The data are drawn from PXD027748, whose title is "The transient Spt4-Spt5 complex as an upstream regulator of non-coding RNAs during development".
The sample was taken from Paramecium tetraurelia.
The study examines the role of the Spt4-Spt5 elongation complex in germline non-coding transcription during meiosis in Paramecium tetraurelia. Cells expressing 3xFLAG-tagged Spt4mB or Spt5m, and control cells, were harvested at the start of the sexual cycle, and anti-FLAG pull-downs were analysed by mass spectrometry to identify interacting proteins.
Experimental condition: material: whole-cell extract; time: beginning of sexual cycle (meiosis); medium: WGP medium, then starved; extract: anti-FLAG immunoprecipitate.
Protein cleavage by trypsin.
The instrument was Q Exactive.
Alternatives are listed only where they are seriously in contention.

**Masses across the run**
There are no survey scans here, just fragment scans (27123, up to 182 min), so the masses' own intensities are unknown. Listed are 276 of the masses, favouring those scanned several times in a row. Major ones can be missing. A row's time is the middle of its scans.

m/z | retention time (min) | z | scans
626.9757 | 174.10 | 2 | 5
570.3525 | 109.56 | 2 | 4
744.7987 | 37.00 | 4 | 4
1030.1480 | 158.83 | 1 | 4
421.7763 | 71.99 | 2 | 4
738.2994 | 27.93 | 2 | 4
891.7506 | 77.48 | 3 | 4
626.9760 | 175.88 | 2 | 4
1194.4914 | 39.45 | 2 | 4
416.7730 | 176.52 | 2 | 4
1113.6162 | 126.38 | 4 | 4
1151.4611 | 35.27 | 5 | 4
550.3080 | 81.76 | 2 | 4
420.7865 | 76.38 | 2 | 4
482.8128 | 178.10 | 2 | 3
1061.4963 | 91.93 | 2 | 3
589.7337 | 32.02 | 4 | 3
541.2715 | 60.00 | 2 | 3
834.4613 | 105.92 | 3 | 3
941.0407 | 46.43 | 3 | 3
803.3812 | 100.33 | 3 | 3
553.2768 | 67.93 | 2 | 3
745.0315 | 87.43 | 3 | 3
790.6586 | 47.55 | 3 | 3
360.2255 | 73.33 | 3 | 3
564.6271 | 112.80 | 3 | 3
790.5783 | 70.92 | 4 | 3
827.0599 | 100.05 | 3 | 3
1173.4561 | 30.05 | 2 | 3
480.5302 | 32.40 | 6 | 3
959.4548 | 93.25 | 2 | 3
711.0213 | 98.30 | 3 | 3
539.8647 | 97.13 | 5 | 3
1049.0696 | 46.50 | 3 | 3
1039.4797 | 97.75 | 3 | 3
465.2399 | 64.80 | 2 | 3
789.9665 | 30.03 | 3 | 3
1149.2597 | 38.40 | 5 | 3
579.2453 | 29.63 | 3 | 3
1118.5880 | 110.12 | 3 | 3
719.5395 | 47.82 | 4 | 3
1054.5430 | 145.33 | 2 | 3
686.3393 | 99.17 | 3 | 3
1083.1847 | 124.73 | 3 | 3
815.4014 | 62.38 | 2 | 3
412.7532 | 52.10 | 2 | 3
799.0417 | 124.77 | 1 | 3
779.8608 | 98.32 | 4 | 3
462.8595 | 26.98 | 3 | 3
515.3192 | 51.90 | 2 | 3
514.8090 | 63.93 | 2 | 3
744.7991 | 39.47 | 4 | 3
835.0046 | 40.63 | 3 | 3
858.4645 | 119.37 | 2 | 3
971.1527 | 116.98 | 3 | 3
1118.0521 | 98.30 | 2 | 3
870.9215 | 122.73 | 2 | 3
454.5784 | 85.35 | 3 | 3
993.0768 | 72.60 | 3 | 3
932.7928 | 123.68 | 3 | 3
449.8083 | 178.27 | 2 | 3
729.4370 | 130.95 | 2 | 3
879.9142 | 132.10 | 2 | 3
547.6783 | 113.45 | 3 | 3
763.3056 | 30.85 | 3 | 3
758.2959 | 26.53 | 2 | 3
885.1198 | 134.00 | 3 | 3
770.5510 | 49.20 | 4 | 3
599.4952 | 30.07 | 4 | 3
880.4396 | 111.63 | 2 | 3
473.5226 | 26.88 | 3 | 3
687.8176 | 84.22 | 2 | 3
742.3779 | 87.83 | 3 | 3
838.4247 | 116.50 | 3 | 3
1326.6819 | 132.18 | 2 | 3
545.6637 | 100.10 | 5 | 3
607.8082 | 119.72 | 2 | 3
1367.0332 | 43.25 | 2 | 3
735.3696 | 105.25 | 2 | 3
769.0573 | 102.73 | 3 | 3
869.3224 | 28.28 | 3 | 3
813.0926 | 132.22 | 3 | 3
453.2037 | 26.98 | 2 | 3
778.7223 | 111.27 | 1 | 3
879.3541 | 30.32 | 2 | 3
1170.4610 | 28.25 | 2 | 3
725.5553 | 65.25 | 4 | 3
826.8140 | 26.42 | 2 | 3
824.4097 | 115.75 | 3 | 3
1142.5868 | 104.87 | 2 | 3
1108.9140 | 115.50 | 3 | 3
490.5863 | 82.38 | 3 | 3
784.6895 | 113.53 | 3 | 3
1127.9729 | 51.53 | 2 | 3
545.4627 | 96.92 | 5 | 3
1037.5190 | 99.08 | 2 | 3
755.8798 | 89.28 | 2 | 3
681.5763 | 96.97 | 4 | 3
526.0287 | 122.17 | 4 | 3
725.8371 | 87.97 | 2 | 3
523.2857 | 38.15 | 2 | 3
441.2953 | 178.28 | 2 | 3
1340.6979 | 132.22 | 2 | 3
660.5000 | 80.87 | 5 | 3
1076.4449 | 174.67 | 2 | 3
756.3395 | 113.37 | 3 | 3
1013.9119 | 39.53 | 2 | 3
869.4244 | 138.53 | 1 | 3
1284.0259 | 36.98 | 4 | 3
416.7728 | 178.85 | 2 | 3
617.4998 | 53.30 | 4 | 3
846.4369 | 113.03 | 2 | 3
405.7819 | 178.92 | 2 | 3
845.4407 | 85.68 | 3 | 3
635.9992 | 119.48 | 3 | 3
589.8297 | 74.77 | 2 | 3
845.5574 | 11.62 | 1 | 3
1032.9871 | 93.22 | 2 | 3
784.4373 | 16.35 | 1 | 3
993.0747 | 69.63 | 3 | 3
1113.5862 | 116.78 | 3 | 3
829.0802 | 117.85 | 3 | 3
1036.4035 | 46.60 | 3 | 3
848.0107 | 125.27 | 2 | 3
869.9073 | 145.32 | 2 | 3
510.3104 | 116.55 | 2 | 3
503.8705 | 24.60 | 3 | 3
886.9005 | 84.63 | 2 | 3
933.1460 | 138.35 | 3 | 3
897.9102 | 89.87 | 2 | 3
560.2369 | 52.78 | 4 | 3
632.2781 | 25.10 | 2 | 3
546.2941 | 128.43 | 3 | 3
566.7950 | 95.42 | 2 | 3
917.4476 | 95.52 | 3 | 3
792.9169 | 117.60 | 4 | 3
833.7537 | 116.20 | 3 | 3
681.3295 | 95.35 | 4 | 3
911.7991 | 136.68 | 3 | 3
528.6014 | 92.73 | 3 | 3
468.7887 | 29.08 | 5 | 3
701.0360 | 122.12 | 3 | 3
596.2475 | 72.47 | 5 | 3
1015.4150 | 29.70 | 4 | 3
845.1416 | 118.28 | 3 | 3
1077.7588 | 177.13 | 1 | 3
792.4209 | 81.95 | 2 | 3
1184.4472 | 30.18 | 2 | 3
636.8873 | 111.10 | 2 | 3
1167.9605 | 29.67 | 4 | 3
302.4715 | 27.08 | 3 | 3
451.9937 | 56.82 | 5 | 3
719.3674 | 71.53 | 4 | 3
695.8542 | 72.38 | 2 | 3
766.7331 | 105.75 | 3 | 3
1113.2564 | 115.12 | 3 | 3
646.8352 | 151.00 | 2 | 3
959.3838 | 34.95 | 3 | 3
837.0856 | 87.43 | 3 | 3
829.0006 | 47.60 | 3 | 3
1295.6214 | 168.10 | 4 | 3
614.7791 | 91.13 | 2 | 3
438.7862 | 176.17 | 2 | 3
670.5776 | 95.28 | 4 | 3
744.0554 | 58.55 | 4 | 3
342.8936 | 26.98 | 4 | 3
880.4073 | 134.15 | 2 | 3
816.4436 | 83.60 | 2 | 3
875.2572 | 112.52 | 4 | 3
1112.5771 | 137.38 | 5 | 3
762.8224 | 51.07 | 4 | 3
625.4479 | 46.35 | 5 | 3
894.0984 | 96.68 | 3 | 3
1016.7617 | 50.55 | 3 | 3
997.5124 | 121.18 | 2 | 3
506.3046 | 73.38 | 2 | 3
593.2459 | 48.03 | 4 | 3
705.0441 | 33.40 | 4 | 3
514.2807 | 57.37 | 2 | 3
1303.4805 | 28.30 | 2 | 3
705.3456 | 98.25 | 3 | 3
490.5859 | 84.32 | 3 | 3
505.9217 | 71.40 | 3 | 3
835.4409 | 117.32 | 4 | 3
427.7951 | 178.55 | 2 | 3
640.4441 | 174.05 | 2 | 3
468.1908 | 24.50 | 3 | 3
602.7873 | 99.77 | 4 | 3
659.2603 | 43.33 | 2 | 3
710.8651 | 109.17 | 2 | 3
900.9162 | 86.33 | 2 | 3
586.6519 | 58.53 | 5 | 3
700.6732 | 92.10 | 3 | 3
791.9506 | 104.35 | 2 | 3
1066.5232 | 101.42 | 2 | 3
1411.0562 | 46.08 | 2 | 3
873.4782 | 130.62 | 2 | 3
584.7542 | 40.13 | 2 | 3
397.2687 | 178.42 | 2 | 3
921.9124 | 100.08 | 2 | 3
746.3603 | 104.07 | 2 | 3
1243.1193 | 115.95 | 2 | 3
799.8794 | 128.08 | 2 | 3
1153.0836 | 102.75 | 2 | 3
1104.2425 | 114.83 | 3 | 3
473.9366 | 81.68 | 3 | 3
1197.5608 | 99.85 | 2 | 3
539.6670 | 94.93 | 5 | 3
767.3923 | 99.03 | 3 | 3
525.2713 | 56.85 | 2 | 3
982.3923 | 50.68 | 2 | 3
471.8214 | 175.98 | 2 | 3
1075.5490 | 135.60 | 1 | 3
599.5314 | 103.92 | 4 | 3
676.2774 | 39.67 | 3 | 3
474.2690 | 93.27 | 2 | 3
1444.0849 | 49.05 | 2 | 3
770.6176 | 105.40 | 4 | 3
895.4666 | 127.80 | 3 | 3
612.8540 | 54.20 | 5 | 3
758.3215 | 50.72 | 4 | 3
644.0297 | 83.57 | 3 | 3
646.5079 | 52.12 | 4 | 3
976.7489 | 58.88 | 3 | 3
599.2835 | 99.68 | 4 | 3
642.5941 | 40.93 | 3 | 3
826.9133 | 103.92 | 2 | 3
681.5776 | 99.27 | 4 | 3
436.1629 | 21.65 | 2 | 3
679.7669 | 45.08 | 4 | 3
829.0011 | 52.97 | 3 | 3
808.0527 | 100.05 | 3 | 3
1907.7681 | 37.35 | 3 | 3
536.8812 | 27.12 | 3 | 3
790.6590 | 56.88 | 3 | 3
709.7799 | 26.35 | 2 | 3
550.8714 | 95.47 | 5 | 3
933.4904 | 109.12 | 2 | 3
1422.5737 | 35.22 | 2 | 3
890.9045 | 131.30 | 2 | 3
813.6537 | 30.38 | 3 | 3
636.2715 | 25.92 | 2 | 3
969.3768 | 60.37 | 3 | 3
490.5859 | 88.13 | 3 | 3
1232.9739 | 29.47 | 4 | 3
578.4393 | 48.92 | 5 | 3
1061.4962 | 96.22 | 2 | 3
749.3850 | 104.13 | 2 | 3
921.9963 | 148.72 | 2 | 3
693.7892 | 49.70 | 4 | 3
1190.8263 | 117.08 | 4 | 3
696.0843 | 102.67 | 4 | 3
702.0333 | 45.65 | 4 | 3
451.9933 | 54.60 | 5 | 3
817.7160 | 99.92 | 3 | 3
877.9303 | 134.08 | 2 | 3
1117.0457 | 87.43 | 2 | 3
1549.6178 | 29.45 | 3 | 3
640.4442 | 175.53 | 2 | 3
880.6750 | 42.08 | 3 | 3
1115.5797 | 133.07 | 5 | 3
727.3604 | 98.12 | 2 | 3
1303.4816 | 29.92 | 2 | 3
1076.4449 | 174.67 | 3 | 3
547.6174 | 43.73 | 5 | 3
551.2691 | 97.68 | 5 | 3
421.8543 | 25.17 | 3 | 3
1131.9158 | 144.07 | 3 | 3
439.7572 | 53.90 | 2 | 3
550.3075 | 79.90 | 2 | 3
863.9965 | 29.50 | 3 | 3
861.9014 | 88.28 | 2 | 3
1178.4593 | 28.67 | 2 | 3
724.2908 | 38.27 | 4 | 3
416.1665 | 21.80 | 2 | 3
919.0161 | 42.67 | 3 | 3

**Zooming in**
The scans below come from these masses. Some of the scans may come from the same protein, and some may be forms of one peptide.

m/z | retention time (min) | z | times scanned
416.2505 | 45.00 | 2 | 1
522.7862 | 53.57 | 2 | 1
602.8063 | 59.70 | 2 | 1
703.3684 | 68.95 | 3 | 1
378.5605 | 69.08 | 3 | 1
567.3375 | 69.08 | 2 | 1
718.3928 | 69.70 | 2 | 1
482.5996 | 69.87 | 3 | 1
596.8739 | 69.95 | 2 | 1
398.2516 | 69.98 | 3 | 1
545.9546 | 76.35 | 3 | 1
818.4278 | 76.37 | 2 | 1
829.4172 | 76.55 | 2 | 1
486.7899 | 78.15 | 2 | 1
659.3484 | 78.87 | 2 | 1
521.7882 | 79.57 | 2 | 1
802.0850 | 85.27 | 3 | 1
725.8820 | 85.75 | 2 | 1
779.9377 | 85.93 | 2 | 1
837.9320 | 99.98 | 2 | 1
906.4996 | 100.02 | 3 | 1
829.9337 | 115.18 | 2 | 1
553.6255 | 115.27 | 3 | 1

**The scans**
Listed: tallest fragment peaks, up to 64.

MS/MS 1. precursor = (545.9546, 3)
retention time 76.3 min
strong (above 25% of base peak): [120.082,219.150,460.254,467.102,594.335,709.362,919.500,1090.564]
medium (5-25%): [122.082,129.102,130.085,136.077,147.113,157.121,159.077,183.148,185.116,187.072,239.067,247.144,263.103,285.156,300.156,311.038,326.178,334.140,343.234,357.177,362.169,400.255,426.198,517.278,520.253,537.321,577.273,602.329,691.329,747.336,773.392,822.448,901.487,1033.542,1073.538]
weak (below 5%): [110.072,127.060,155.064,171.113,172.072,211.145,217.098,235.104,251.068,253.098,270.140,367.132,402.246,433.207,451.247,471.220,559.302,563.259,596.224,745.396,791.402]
Candidates, best first: {"VFDALGNPIDGHGPVK": "firm, 99%"}
Source protein: ATP synthase subunit alpha (GSPATT00039376001, A0DB02)
Ions assigned: 147.113 y1, 343.234 y3, 400.255 y4, 594.335 y6, 709.362 y7, 822.448 y8, 919.500 y9, 460.254 y9++, 1033.542 y10, 517.278 y10++, 1090.564 y11, 602.329 y12++, 247.144 b2, 362.169 b3, 433.207 b4, 129.102 y1-H2O, 130.085 y1-NH3, 901.487 y9-H2O, 451.247 y9-H2O++, 1073.538 y11-NH3, 219.150 a2, 159.077 internal DA-CO, 171.113 internal LG, 172.072 internal GN, 183.148 internal PI-CO, 187.072 internal DA, 211.145 internal PI, 263.103 internal FD, 285.156 internal LGN, 300.156 internal DAL, 334.140 internal FDA, 357.177 internal DALG, 520.253 internal PIDGH, 577.273 internal PIDGHG, 110.072 H immonium, 120.082 F immonium

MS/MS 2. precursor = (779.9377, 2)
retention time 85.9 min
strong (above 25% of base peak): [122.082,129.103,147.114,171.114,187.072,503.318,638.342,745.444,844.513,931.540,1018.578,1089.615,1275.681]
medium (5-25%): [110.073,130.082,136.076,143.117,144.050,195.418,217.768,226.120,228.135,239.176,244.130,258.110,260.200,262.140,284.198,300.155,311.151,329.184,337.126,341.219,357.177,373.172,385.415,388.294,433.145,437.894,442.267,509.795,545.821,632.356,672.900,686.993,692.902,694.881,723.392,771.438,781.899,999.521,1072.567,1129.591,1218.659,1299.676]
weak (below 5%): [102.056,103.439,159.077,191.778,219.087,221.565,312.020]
Candidates, best first: {"LGIGEASSVLEDKIK": "firm, 99%"}
Source protein: ATP synthase subunit alpha (GSPATT00039376001, A0DB02)
Ions assigned: 147.114 y1, 260.200 y2, 388.294 y3, 503.318 y4, 632.356 y5, 745.444 y6, 844.513 y7, 931.540 y8, 1018.578 y9, 509.795 y9++, 1089.615 y10, 1218.659 y11, 1275.681 y12, 638.342 y12++, 694.881 y13++, 723.392 y14++, 171.114 b2, 284.198 b3, 341.219 b4, 1299.676 b13, 129.103 y1-H2O, 143.117 a2, 771.438 p-NH3++, 159.077 internal AS, 187.072 internal GE, 228.135 internal GIG, 244.130 internal DK, 258.110 internal GEA, 300.155 internal IGE, 357.177 internal GIGE, 373.172 internal EDK, 102.056 E immonium

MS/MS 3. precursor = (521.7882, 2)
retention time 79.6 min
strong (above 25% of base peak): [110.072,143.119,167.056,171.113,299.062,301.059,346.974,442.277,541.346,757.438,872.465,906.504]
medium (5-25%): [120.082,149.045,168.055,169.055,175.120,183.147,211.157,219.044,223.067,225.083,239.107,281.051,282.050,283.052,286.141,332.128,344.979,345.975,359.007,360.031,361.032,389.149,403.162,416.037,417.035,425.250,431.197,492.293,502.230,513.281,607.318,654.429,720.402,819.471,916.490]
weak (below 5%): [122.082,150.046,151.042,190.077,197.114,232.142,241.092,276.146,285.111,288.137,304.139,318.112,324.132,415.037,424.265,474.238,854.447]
Candidates, best first: {"AVDCLVPIGR": "firm, 99%"}
Source protein: ATP synthase subunit alpha (GSPATT00039376001, A0DB02)
Ions assigned: 175.120 y1, 232.142 y2, 442.277 y4, 541.346 y5, 654.429 y6, 757.438 y7, 872.465 y8, 171.113 b2, 286.141 b3, 389.149 b4, 502.230 b5, 424.265 y4-H2O, 425.250 y4-NH3, 854.447 y8-H2O, 143.119 a2, 474.238 a5, 513.281 p-NH3++, 318.112 internal VDC, 332.128 internal DCL, 431.197 internal VDCL
Probable co-eluting peptide: HSVIDGIFR (2+, m/z 522.29): 492.293 y4, 607.318 y5, 720.402 y6, 819.471 y7, 906.504 y8

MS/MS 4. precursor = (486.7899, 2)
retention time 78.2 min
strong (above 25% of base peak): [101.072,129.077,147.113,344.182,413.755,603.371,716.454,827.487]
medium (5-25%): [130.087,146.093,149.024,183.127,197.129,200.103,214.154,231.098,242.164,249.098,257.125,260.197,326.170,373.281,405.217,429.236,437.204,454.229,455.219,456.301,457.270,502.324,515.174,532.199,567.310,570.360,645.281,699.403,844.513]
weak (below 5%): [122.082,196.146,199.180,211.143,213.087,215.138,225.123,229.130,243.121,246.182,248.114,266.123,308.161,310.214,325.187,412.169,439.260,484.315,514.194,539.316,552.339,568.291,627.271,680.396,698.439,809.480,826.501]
Candidates, best first: {"GAQLTELLK": "firm, 99%"}
Source protein: ATP synthase subunit alpha (GSPATT00039376001, A0DB02)
Ions assigned: 147.113 y1, 260.197 y2, 373.281 y3, 502.324 y4, 603.371 y5, 716.454 y6, 844.513 y7, 257.125 b3, 130.087 y1-NH3, 484.315 y4-H2O, 698.439 y6-H2O, 826.501 y7-H2O, 827.487 y7-NH3, 413.755 y7-H2O++, 454.229 b5-NH3, 101.072 a2, 229.130 a3, 197.129 internal LT-H2O, 200.103 internal AQ, 213.087 internal TE-H2O, 215.138 internal LT, 231.098 internal TE, 326.170 internal LTE-H2O, 344.182 internal LTE
Probable co-eluting peptide: QHYCIIENPIVK (3+, m/z 486.26): 246.182 y2, 266.123 b2, 532.199 b4, 570.360 y5, 645.281 b5, 699.403 y6

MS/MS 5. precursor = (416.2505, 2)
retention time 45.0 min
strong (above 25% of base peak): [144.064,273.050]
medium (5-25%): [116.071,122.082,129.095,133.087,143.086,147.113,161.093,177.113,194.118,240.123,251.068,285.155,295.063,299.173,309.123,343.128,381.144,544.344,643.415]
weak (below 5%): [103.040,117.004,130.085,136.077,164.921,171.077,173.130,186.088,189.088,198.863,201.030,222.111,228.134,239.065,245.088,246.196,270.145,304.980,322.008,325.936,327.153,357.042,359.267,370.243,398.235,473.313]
Candidates, best first: {"STVANLVK": "firm, 99%"}
Source protein: ATP synthase subunit alpha (GSPATT00039376001, A0DB02)
Ions assigned: 147.113 y1, 359.267 y3, 473.313 y4, 544.344 y5, 643.415 y6, 189.088 b2, 130.085 y1-NH3, 171.077 b2-H2O, 270.145 b3-H2O, 161.093 a2

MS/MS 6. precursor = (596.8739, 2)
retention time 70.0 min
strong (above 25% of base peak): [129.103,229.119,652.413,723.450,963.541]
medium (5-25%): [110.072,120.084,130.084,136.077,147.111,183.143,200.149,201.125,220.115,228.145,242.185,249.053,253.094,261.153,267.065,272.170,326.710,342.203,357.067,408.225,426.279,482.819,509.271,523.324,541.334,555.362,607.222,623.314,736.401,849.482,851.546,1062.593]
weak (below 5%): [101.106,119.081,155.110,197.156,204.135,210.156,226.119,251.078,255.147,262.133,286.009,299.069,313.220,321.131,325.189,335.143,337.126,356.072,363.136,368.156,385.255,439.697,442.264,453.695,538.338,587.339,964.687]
Candidates, best first: {"VELKAPGIIPR": "firm, 99%"}
Source protein: ATP synthase subunit alpha (GSPATT00039376001, A0DB02)
Ions assigned: 272.170 y2, 385.255 y3, 555.362 y5, 652.413 y6, 326.710 y6++, 723.450 y7, 851.546 y8, 426.279 y8++, 482.819 y9++, 229.119 b2, 342.203 b3, 541.334 b5, 255.147 y2-NH3, 538.338 y5-NH3, 523.324 b5-H2O, 201.125 a2, 226.119 internal APG, 242.185 internal LK, 442.264 internal ELKA, 101.106 K immonium

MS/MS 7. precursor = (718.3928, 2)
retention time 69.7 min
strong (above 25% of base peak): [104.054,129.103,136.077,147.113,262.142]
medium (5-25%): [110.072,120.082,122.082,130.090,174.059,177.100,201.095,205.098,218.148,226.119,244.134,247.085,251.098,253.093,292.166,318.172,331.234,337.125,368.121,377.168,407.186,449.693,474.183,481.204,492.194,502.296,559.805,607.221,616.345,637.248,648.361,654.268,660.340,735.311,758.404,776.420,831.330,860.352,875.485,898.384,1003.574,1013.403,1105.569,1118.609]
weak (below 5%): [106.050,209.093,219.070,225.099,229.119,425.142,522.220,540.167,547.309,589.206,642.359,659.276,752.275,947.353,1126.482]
Candidates, best first: {"GFLDKVQTSEIAK": "firm, 99%"}
Source protein: ATP synthase subunit alpha (GSPATT00039376001, A0DB02)
Ions assigned: 147.113 y1, 218.148 y2, 331.234 y3, 547.309 y5, 648.361 y6, 776.420 y7, 875.485 y8, 1003.574 y9, 502.296 y9++, 1118.609 y10, 559.805 y10++, 616.345 y11++, 205.098 b2, 1105.569 b10, 129.103 y1-H2O, 758.404 y7-H2O, 642.359 b6-H2O, 177.100 a2, 120.082 F immonium

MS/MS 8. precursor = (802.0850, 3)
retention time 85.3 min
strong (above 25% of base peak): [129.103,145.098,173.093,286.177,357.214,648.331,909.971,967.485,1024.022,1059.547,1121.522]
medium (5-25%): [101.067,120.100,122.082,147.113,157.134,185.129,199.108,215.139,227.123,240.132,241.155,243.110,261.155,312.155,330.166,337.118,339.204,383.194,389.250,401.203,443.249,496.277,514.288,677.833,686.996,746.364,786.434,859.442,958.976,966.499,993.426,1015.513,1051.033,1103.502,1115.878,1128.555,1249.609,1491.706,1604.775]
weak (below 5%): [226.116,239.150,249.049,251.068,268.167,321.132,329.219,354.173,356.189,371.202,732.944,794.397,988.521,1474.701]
Candidates, best first: {"TAIAIDTIINQKPNFDSGDKNK via the M+1 peak": "good, 90%"}
Source protein: ATP synthase subunit alpha (GSPATT00039376001, A0DB02)
Ions assigned: 147.113 y1, 261.155 y2, 389.250 y3, 648.331 y6, 1121.522 y10, 1249.609 y11, 1491.706 y13, 746.364 y13++, 1604.775 y14, 859.442 y15++, 909.971 y16++, 967.485 y17++, 1024.022 y18++, 1059.547 y19++, 173.093 b2, 286.177 b3, 357.214 b4, 129.103 y1-H2O, 1103.502 y10-H2O, 1474.701 y13-NH3, 794.397 y14-NH3++, 958.976 y17-NH3++, 1015.513 y18-NH3++, 1051.033 y19-NH3++, 268.167 b3-H2O, 339.204 b4-H2O, 145.098 a2, 329.219 a4, 157.134 internal AI-CO, 185.129 internal AI, 215.139 internal TI, 243.110 internal NQ, 312.155 internal IDT-H2O, 330.166 internal IDT, 371.202 internal NQK, 401.203 internal AIDT, 443.249 internal IDTI

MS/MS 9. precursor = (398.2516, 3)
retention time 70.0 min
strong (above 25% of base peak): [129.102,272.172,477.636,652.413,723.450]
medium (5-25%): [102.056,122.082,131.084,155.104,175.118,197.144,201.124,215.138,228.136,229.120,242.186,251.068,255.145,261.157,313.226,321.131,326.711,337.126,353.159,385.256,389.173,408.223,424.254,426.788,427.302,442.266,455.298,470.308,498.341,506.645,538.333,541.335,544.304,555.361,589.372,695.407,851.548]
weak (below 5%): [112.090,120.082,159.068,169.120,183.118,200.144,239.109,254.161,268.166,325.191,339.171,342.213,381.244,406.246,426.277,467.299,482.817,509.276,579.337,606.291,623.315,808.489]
Same neutral mass as scan 6, at another charge and at about the same time. The peaks in common include scan 6's y3, y5, y6, y6++, y7, y8, y8++ and y9++.
Candidates, best first: {"VELKAPGIIPR": "firm, 99%"}
Source protein: ATP synthase subunit alpha (GSPATT00039376001, A0DB02)
Ions assigned: 175.118 y1, 272.172 y2, 385.256 y3, 498.341 y4, 555.361 y5, 652.413 y6, 326.711 y6++, 723.450 y7, 851.548 y8, 426.277 y8++, 482.817 y9++, 229.120 b2, 541.335 b5, 695.407 b7, 808.489 b8, 254.161 y2-H2O, 255.145 y2-NH3, 538.333 y5-NH3, 201.124 a2, 242.186 internal LK, 268.166 internal PGI, 313.226 internal LKA, 442.266 internal ELKA, 102.056 E immonium

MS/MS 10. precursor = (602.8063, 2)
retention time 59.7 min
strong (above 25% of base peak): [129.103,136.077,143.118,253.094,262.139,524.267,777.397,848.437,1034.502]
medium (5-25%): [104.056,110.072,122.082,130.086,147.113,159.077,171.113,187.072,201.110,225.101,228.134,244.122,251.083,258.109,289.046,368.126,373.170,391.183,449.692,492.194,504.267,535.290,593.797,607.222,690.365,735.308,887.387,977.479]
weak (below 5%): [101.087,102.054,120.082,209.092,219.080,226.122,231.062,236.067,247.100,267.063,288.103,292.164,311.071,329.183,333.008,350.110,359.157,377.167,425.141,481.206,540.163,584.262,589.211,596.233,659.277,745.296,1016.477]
Candidates, best first: {"GIGEASSVLEDK": "firm, 99%"}
Source protein: ATP synthase subunit alpha (GSPATT00039376001, A0DB02)
Ions assigned: 147.113 y1, 262.139 y2, 391.183 y3, 504.267 y4, 690.365 y6, 777.397 y7, 848.437 y8, 977.479 y9, 1034.502 y10, 171.113 b2, 228.134 b3, 129.103 y1-H2O, 130.086 y1-NH3, 373.170 y3-H2O, 584.262 b7-H2O, 143.118 a2, 593.797 p-H2O++, 159.077 internal AS, 187.072 internal GE, 258.109 internal GEA, 102.054 E immonium

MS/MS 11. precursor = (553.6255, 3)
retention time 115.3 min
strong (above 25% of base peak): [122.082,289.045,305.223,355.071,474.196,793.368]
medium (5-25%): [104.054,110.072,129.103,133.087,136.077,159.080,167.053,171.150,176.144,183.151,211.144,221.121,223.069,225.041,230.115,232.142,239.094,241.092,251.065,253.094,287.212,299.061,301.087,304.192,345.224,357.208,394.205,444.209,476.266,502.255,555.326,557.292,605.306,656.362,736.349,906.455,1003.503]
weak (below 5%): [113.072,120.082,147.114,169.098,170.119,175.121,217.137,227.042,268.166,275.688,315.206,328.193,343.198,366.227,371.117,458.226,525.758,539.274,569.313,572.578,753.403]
Candidates, best first: {"TGAIVDVPIGMEMLGR": "firm, 99%"}
Source protein: ATP synthase subunit alpha (GSPATT00039376001, A0DB02)
Ions assigned: 175.121 y1, 232.142 y2, 345.224 y3, 476.266 y4, 605.306 y5, 736.349 y6, 793.368 y7, 906.455 y8, 1003.503 y9, 502.255 y9++, 230.115 b3, 343.198 b4, 557.292 b6, 656.362 b7, 753.403 b8, 328.193 y3-NH3, 539.274 b6-H2O, 315.206 a4, 268.166 internal PIG, 104.054 M immonium

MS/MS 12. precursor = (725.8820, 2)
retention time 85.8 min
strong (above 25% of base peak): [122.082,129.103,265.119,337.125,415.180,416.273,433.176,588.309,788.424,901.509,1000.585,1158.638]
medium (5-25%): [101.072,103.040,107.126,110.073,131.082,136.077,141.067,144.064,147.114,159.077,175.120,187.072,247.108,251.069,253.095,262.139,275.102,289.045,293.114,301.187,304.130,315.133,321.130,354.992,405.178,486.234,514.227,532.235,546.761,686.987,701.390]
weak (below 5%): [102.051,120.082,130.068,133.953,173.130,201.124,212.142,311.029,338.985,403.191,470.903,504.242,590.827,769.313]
Candidates, best first: {"EYGTVISIGDGIAR": "firm, 99%"}
Source protein: ATP synthase subunit alpha (GSPATT00039376001, A0DB02)
Ions assigned: 175.120 y1, 588.309 y6, 701.390 y7, 788.424 y8, 901.509 y9, 1000.585 y10, 1158.638 y12, 293.114 b2, 275.102 b2-H2O, 433.176 b4-H2O, 532.235 b5-H2O, 265.119 a2, 131.082 internal GT-CO, 141.067 internal GT-H2O, 159.077 internal GT, 173.130 internal TV-CO, 201.124 internal TV, 136.077 Y immonium

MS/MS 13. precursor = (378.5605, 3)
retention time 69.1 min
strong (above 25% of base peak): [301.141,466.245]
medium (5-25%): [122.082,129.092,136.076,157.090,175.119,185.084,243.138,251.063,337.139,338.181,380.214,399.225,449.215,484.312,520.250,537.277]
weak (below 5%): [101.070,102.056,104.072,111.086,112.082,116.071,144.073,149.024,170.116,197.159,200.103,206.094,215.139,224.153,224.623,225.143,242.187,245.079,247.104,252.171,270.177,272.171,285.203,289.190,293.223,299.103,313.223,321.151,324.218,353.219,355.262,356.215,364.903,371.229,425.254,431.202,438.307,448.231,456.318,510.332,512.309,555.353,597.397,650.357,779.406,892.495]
Candidates, best first: {"LKLELAQYR": "firm, 99%"}
Source protein: ATP synthase subunit alpha (GSPATT00039376001, A0DB02)
Ions assigned: 175.119 y1, 338.181 y2, 466.245 y3, 537.277 y4, 650.357 y5, 779.406 y6, 892.495 y7, 242.187 b2, 484.312 b4, 597.397 b5, 448.231 y3-H2O, 449.215 y3-NH3, 520.250 y4-NH3, 456.318 a4, 353.219 internal KLE-H2O, 356.215 internal LEL, 371.229 internal KLE, 101.070 Q immonium, 102.056 E immonium, 136.076 Y immonium

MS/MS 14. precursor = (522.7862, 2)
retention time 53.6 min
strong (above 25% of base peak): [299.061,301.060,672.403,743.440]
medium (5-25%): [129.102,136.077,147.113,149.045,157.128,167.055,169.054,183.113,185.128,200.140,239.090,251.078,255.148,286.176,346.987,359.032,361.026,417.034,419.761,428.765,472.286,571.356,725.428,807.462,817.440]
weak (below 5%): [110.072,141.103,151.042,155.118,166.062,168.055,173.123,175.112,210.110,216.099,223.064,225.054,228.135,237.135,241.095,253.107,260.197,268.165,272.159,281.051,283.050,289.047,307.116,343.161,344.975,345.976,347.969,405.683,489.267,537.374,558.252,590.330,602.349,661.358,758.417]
Candidates, best first: {"NISQLNDIK": "tentative, 55%"}
Source protein: ATP synthase subunit alpha (GSPATT00039376001, A0DB02), if the peptide is right
Ions assigned: 147.113 y1, 260.197 y2, 489.267 y4, 602.349 y5, 817.440 y7, 228.135 b2, 129.102 y1-H2O, 200.140 a2

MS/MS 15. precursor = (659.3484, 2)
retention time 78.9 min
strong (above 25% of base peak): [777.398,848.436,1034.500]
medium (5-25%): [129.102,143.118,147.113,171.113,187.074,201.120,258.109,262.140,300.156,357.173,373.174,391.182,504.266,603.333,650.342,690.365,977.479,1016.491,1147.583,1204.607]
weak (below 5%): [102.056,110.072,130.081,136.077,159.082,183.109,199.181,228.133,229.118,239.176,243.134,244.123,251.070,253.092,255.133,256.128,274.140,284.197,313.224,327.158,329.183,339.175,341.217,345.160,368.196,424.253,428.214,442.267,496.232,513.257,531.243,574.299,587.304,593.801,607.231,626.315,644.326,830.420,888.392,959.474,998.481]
Against scan 10, the neutral mass is about 113.08 Da heavier. The peaks in common include that scan's y2, y3, y4, y6, y7, y8, y9 and y10. Shifted by that mass: that scan's b2 to 284.197 (b3 here), b3 to 341.217 (b4 here).
Candidates, best first: {"LGIGEASSVLEDK": "firm, 99%"}
Source protein: ATP synthase subunit alpha (GSPATT00039376001, A0DB02)
Ions assigned: 147.113 y1, 262.140 y2, 391.182 y3, 504.266 y4, 603.333 y5, 690.365 y6, 777.398 y7, 848.436 y8, 977.479 y9, 1034.500 y10, 1147.583 y11, 574.299 y11++, 1204.607 y12, 171.113 b2, 284.197 b3, 341.217 b4, 129.102 y1-H2O, 373.174 y3-H2O, 830.420 y8-H2O, 959.474 y9-H2O, 1016.491 y10-H2O, 593.801 y12-H2O++, 143.118 a2, 313.224 a4, 650.342 p-H2O++, 228.133 internal GIG, 243.134 internal LE, 256.128 internal SSV-H2O, 258.109 internal GEA, 274.140 internal SSV, 300.156 internal IGE, 102.056 E immonium

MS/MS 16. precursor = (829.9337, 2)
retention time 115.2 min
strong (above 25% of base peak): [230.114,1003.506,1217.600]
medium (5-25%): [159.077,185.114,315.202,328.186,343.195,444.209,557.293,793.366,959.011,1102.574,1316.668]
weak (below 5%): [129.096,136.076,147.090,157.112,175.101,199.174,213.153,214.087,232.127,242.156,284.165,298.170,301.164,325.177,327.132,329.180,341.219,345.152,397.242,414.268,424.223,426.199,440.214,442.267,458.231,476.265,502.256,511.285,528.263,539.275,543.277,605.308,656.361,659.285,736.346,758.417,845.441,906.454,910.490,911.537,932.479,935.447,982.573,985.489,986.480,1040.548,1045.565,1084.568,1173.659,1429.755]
Same neutral mass as scan 11, in a different charge state and at about the same time. Recurring here: that scan's b7, y4, y5, y6, y7, y8, y9 and y9++.
Candidates, best first: {"TGAIVDVPIGMEMLGR": "firm, 99%"}
Source protein: ATP synthase subunit alpha (GSPATT00039376001, A0DB02)
Ions assigned: 476.265 y4, 605.308 y5, 736.346 y6, 793.366 y7, 906.454 y8, 1003.506 y9, 502.256 y9++, 1102.574 y10, 1217.600 y11, 1316.668 y12, 1429.755 y13, 159.077 b2, 230.114 b3, 343.195 b4, 442.267 b5, 557.293 b6, 656.361 b7, 985.489 y9-H2O, 986.480 y9-NH3, 1084.568 y10-H2O, 543.277 y10-NH3++, 315.202 a4, 414.268 a5, 328.186 internal IVD, 341.219 internal GAIV, 659.285 internal PIGMEM

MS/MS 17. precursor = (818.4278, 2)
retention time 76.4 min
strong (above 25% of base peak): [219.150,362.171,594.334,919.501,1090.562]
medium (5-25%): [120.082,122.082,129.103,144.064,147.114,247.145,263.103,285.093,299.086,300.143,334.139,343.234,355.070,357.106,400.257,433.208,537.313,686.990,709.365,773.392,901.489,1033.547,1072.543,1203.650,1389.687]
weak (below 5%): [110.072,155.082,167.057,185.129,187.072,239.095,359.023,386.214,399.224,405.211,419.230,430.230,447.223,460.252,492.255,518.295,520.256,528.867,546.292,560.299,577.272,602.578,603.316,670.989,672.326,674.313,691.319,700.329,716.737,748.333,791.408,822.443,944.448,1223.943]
Same neutral mass as scan 1, in a different charge state and at about the same time. The peaks in common include that scan's y4, y6, y7, y8, y9, y9++, y10 and y11.
Candidates, best first: {"VFDALGNPIDGHGPVK": "firm, 99%"}
Source protein: ATP synthase subunit alpha (GSPATT00039376001, A0DB02)
Ions assigned: 147.114 y1, 343.234 y3, 400.257 y4, 537.313 y5, 594.334 y6, 709.365 y7, 822.443 y8, 919.501 y9, 460.252 y9++, 1033.547 y10, 1090.562 y11, 1203.650 y12, 1389.687 y14, 247.145 b2, 362.171 b3, 433.208 b4, 546.292 b5, 603.316 b6, 129.103 y1-H2O, 901.489 y9-H2O, 1072.543 y11-H2O, 700.329 b7-NH3, 219.150 a2, 405.211 a4, 518.295 a5, 155.082 internal GP, 185.129 internal AL, 187.072 internal DA, 263.103 internal FD, 334.139 internal FDA, 447.223 internal FDAL, 520.256 internal PIDGH, 577.272 internal PIDGHG, 110.072 H immonium, 120.082 F immonium

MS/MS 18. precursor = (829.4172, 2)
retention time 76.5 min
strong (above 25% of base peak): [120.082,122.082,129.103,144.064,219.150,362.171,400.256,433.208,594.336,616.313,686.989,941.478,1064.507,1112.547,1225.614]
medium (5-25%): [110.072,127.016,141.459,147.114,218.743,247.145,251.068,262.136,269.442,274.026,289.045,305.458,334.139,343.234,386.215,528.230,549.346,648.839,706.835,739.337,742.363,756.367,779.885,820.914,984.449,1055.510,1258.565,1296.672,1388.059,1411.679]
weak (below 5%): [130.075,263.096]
Compared with scan 1, this peptide measures about 21.98 Da heavier. The peaks in common include that scan's b2, b3, b4, y1, y3, y4 and y6. Shifted by that mass: scan 1's y9 to 941.478, y10 to 1055.510, y11 to 1112.547.
Candidates, best first: {"VFDALGNPIDGHGPVK with a sodium ion in place of a proton (+21.982 Da) (unlocalised)": "good, 90%"}
Source protein: ATP synthase subunit alpha (GSPATT00039376001, A0DB02)
Ions assigned: 147.114 y1, 343.234 y3, 400.256 y4, 594.336 y6, 941.478 y9, 1055.510 y10, 1112.547 y11, 1225.614 y12, 1296.672 y13, 648.839 y13++, 1411.679 y14, 779.885 y15++, 247.145 b2, 362.171 b3, 433.208 b4, 1064.507 b10, 1258.565 b12, 706.835 b14++, 756.367 b15++, 129.103 y1-H2O, 219.150 a2, 820.914 p-NH3++, 334.139 internal FDA, 110.072 H immonium, 120.082 F immonium

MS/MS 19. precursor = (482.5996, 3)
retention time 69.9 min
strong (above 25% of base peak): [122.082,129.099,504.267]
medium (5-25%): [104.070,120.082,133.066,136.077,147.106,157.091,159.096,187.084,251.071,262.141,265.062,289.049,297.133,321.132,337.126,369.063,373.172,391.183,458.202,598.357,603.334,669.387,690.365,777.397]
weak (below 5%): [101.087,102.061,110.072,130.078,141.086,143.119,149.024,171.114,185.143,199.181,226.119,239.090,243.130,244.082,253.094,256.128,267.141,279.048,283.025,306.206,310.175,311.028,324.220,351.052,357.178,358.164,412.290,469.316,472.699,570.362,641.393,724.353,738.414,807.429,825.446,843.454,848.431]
Compared with scan 15, this peptide measures about 128.09 Da heavier. Recurring here: scan 15's y2, y3, y4, y5, y6, y7 and y8. Moved by the same mass: scan 15's b3 to 412.290 (b4 here), b4 to 469.316 (b5 here).
Candidates, best first: {"KLGIGEASSVLEDK": "firm, 99%"}
Source protein: ATP synthase subunit alpha (GSPATT00039376001, A0DB02)
Ions assigned: 262.141 y2, 391.183 y3, 504.267 y4, 603.334 y5, 690.365 y6, 777.397 y7, 848.431 y8, 412.290 b4, 469.316 b5, 598.357 b6, 669.387 b7, 843.454 b9, 373.172 y3-H2O, 738.414 b8-H2O, 825.446 b9-H2O, 570.362 a6, 641.393 a7, 357.178 internal GIGE

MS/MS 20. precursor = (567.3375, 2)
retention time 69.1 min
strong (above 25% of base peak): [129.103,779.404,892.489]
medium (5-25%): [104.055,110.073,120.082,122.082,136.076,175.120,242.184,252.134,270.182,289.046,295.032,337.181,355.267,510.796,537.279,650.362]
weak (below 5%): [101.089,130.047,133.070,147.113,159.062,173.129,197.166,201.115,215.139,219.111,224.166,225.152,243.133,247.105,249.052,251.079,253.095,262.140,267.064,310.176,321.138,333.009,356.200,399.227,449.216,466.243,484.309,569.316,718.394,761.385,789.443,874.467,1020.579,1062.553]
The same neutral mass as scan 13, in a different charge state and at about the same time. Shared peaks include that scan's b2, b4, y1, y3, y4, y5, y6 and y7.
Candidates, best first: {"LKLELAQYR": "firm, 99%"}
Source protein: ATP synthase subunit alpha (GSPATT00039376001, A0DB02)
Ions assigned: 175.120 y1, 466.243 y3, 537.279 y4, 650.362 y5, 779.404 y6, 892.489 y7, 1020.579 y8, 510.796 y8++, 242.184 b2, 355.267 b3, 484.309 b4, 449.216 y3-NH3, 761.385 y6-H2O, 874.467 y7-H2O, 215.139 internal LE-CO, 243.133 internal LE, 136.076 Y immonium

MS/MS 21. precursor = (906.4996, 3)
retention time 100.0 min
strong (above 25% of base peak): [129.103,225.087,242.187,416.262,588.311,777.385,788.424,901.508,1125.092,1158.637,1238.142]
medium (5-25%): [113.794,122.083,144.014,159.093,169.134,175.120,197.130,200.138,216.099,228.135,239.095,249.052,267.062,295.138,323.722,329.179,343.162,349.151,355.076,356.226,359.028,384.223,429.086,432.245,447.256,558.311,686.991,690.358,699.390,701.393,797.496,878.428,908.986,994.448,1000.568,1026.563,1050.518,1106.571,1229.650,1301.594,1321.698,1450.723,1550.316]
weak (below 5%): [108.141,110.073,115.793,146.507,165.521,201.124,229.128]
Candidates, best first: {"LKNISQLNDIKEYGTVISIGDGIAR": "tentative, 50%", "IKNISQLNDIKEYGTVISIGDGIAR": "tentative, 50%"}
Mass alone cannot separate the I and L versions.
Source protein: ATP synthase subunit alpha (GSPATT00039376001, A0DB02)
Ions assigned (top candidate): 175.120 y1, 416.262 y4, 588.311 y6, 701.393 y7, 788.424 y8, 901.508 y9, 1000.568 y10, 1158.637 y12, 1321.698 y13, 1125.092 y21++, 242.187 b2, 356.226 b3, 797.496 b7, 1026.563 b9, 908.986 b16++, 229.128 y2-NH3, 1229.650 y23-H2O++, 447.256 b8-H2O++, 200.138 internal NI-CO, 201.124 internal IS, 216.099 internal SQ, 228.135 internal NI, 329.179 internal ISQ, 343.162 internal LND

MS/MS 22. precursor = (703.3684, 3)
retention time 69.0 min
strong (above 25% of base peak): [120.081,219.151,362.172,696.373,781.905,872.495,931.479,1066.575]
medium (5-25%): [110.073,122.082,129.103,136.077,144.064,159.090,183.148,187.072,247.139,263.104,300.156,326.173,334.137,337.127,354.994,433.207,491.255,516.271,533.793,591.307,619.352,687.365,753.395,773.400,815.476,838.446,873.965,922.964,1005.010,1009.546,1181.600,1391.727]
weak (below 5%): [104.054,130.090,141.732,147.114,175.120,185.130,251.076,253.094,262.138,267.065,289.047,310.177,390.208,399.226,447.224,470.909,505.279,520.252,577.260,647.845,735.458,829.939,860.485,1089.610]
Compared with scan 1, the neutral mass is about 472.24 Da heavier. The peaks in common include scan 1's b3 and b4. Shifted by that mass: that scan's y1 to 619.352 (y5 here), y3 to 815.476 (y7 here), y4 to 872.495 (y8 here), y6 to 1066.575 (y10 here), y7 to 1181.600 (y11 here).
Candidates, best first: {"VFDALGNPIDGHGPVKTNTR": "firm, 99%"}
Source protein: ATP synthase subunit alpha (GSPATT00039376001, A0DB02)
Ions assigned: 175.120 y1, 390.208 y3, 491.255 y4, 619.352 y5, 310.177 y5++, 815.476 y7, 872.495 y8, 1009.546 y9, 505.279 y9++, 1066.575 y10, 533.793 y10++, 1181.600 y11, 591.307 y11++, 647.845 y12++, 1391.727 y13, 696.373 y13++, 753.395 y14++, 781.905 y15++, 838.446 y16++, 873.965 y17++, 931.479 y18++, 1005.010 y19++, 362.172 b3, 433.207 b4, 687.365 y13-H2O++, 773.400 y15-NH3++, 829.939 y16-NH3++, 922.964 y18-NH3++, 219.151 a2, 185.130 internal AL, 187.072 internal DA, 263.104 internal FD, 300.156 internal DAL, 326.173 internal PID, 334.137 internal FDA, 447.224 internal FDAL, 520.252 internal PIDGH, 110.073 H immonium, 120.081 F immonium

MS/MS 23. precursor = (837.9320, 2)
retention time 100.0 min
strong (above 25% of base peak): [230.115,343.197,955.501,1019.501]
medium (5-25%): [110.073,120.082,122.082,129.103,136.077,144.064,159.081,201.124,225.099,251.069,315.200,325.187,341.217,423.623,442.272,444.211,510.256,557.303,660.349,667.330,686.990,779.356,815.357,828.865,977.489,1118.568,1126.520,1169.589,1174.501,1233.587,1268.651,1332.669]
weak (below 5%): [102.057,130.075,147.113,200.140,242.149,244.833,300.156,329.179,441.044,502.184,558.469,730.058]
Candidates, best first: {"TGAIVDVPIGM[Oxidation]EMLGR": "tentative, 45%", "TGAIVDVPIGMEM[Oxidation]LGR": "tentative, 45%"}
The doubt is over which residue is modified.
Source protein: ATP synthase subunit alpha (GSPATT00039376001, A0DB02)
Ions assigned (top candidate): 1019.501 y9, 510.256 y9++, 1118.568 y10, 1233.587 y11, 1332.669 y12, 230.115 b3, 343.197 b4, 442.272 b5, 557.303 b6, 955.501 y9-CH4SO, 325.187 b4-H2O, 242.149 internal GAI, 341.217 internal GAIV, 102.057 E immonium

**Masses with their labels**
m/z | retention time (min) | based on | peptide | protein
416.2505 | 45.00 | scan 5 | STVANLVK | ATP synthase subunit alpha (A0DB02)
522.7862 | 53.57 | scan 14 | NISQLNDIK (uncertain) | ATP synthase subunit alpha (A0DB02), if the peptide is right
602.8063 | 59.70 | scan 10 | GIGEASSVLEDK | ATP synthase subunit alpha (A0DB02)
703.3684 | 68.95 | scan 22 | VFDALGNPIDGHGPVKTNTR | ATP synthase subunit alpha (A0DB02)
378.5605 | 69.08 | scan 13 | LKLELAQYR | ATP synthase subunit alpha (A0DB02)
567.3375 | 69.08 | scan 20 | LKLELAQYR | ATP synthase subunit alpha (A0DB02)
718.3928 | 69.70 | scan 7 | GFLDKVQTSEIAK | ATP synthase subunit alpha (A0DB02)
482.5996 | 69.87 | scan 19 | KLGIGEASSVLEDK | ATP synthase subunit alpha (A0DB02)
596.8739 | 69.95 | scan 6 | VELKAPGIIPR | ATP synthase subunit alpha (A0DB02)
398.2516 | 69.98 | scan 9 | VELKAPGIIPR | ATP synthase subunit alpha (A0DB02)
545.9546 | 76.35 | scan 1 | VFDALGNPIDGHGPVK | ATP synthase subunit alpha (A0DB02)
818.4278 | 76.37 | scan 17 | VFDALGNPIDGHGPVK | ATP synthase subunit alpha (A0DB02)
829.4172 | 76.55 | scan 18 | VFDALGNPIDGHGPVK with a sodium ion in place of a proton (+21.982 Da); the site is not settled | ATP synthase subunit alpha (A0DB02)
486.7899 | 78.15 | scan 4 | GAQLTELLK | ATP synthase subunit alpha (A0DB02)
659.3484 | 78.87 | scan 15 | LGIGEASSVLEDK | ATP synthase subunit alpha (A0DB02)
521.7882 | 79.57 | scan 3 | AVDCLVPIGR | ATP synthase subunit alpha (A0DB02)
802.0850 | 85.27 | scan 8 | TAIAIDTIINQKPNFDSGDKNK via the M+1 peak | ATP synthase subunit alpha (A0DB02)
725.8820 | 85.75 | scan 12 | EYGTVISIGDGIAR | ATP synthase subunit alpha (A0DB02)
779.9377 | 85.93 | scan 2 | LGIGEASSVLEDKIK | ATP synthase subunit alpha (A0DB02)
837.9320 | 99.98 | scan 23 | TGAIVDVPIGM[Oxidation]EMLGR (site uncertain) | ATP synthase subunit alpha (A0DB02)
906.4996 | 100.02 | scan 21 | LKNISQLNDIKEYGTVISIGDGIAR (I or L uncertain) | ATP synthase subunit alpha (A0DB02)
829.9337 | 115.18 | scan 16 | TGAIVDVPIGMEMLGR | ATP synthase subunit alpha (A0DB02)
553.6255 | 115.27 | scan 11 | TGAIVDVPIGMEMLGR | ATP synthase subunit alpha (A0DB02)

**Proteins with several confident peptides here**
- Scans 1, 2, 3, 4, 5, 6, 7, 8, 9, 10, 11, 12, 13, 15, 16, 17, 18, 19, 20, 21, 22 and 23: 16 peptides of ATP synthase subunit alpha (GSPATT00039376001, A0DB02). These scans cover residues 24-62, 113-148, 151-161, 174-183, 198-219, 233-240, 412-420, 443-451 and 473-485 of its 536 residues. Scan 14 may belong here too.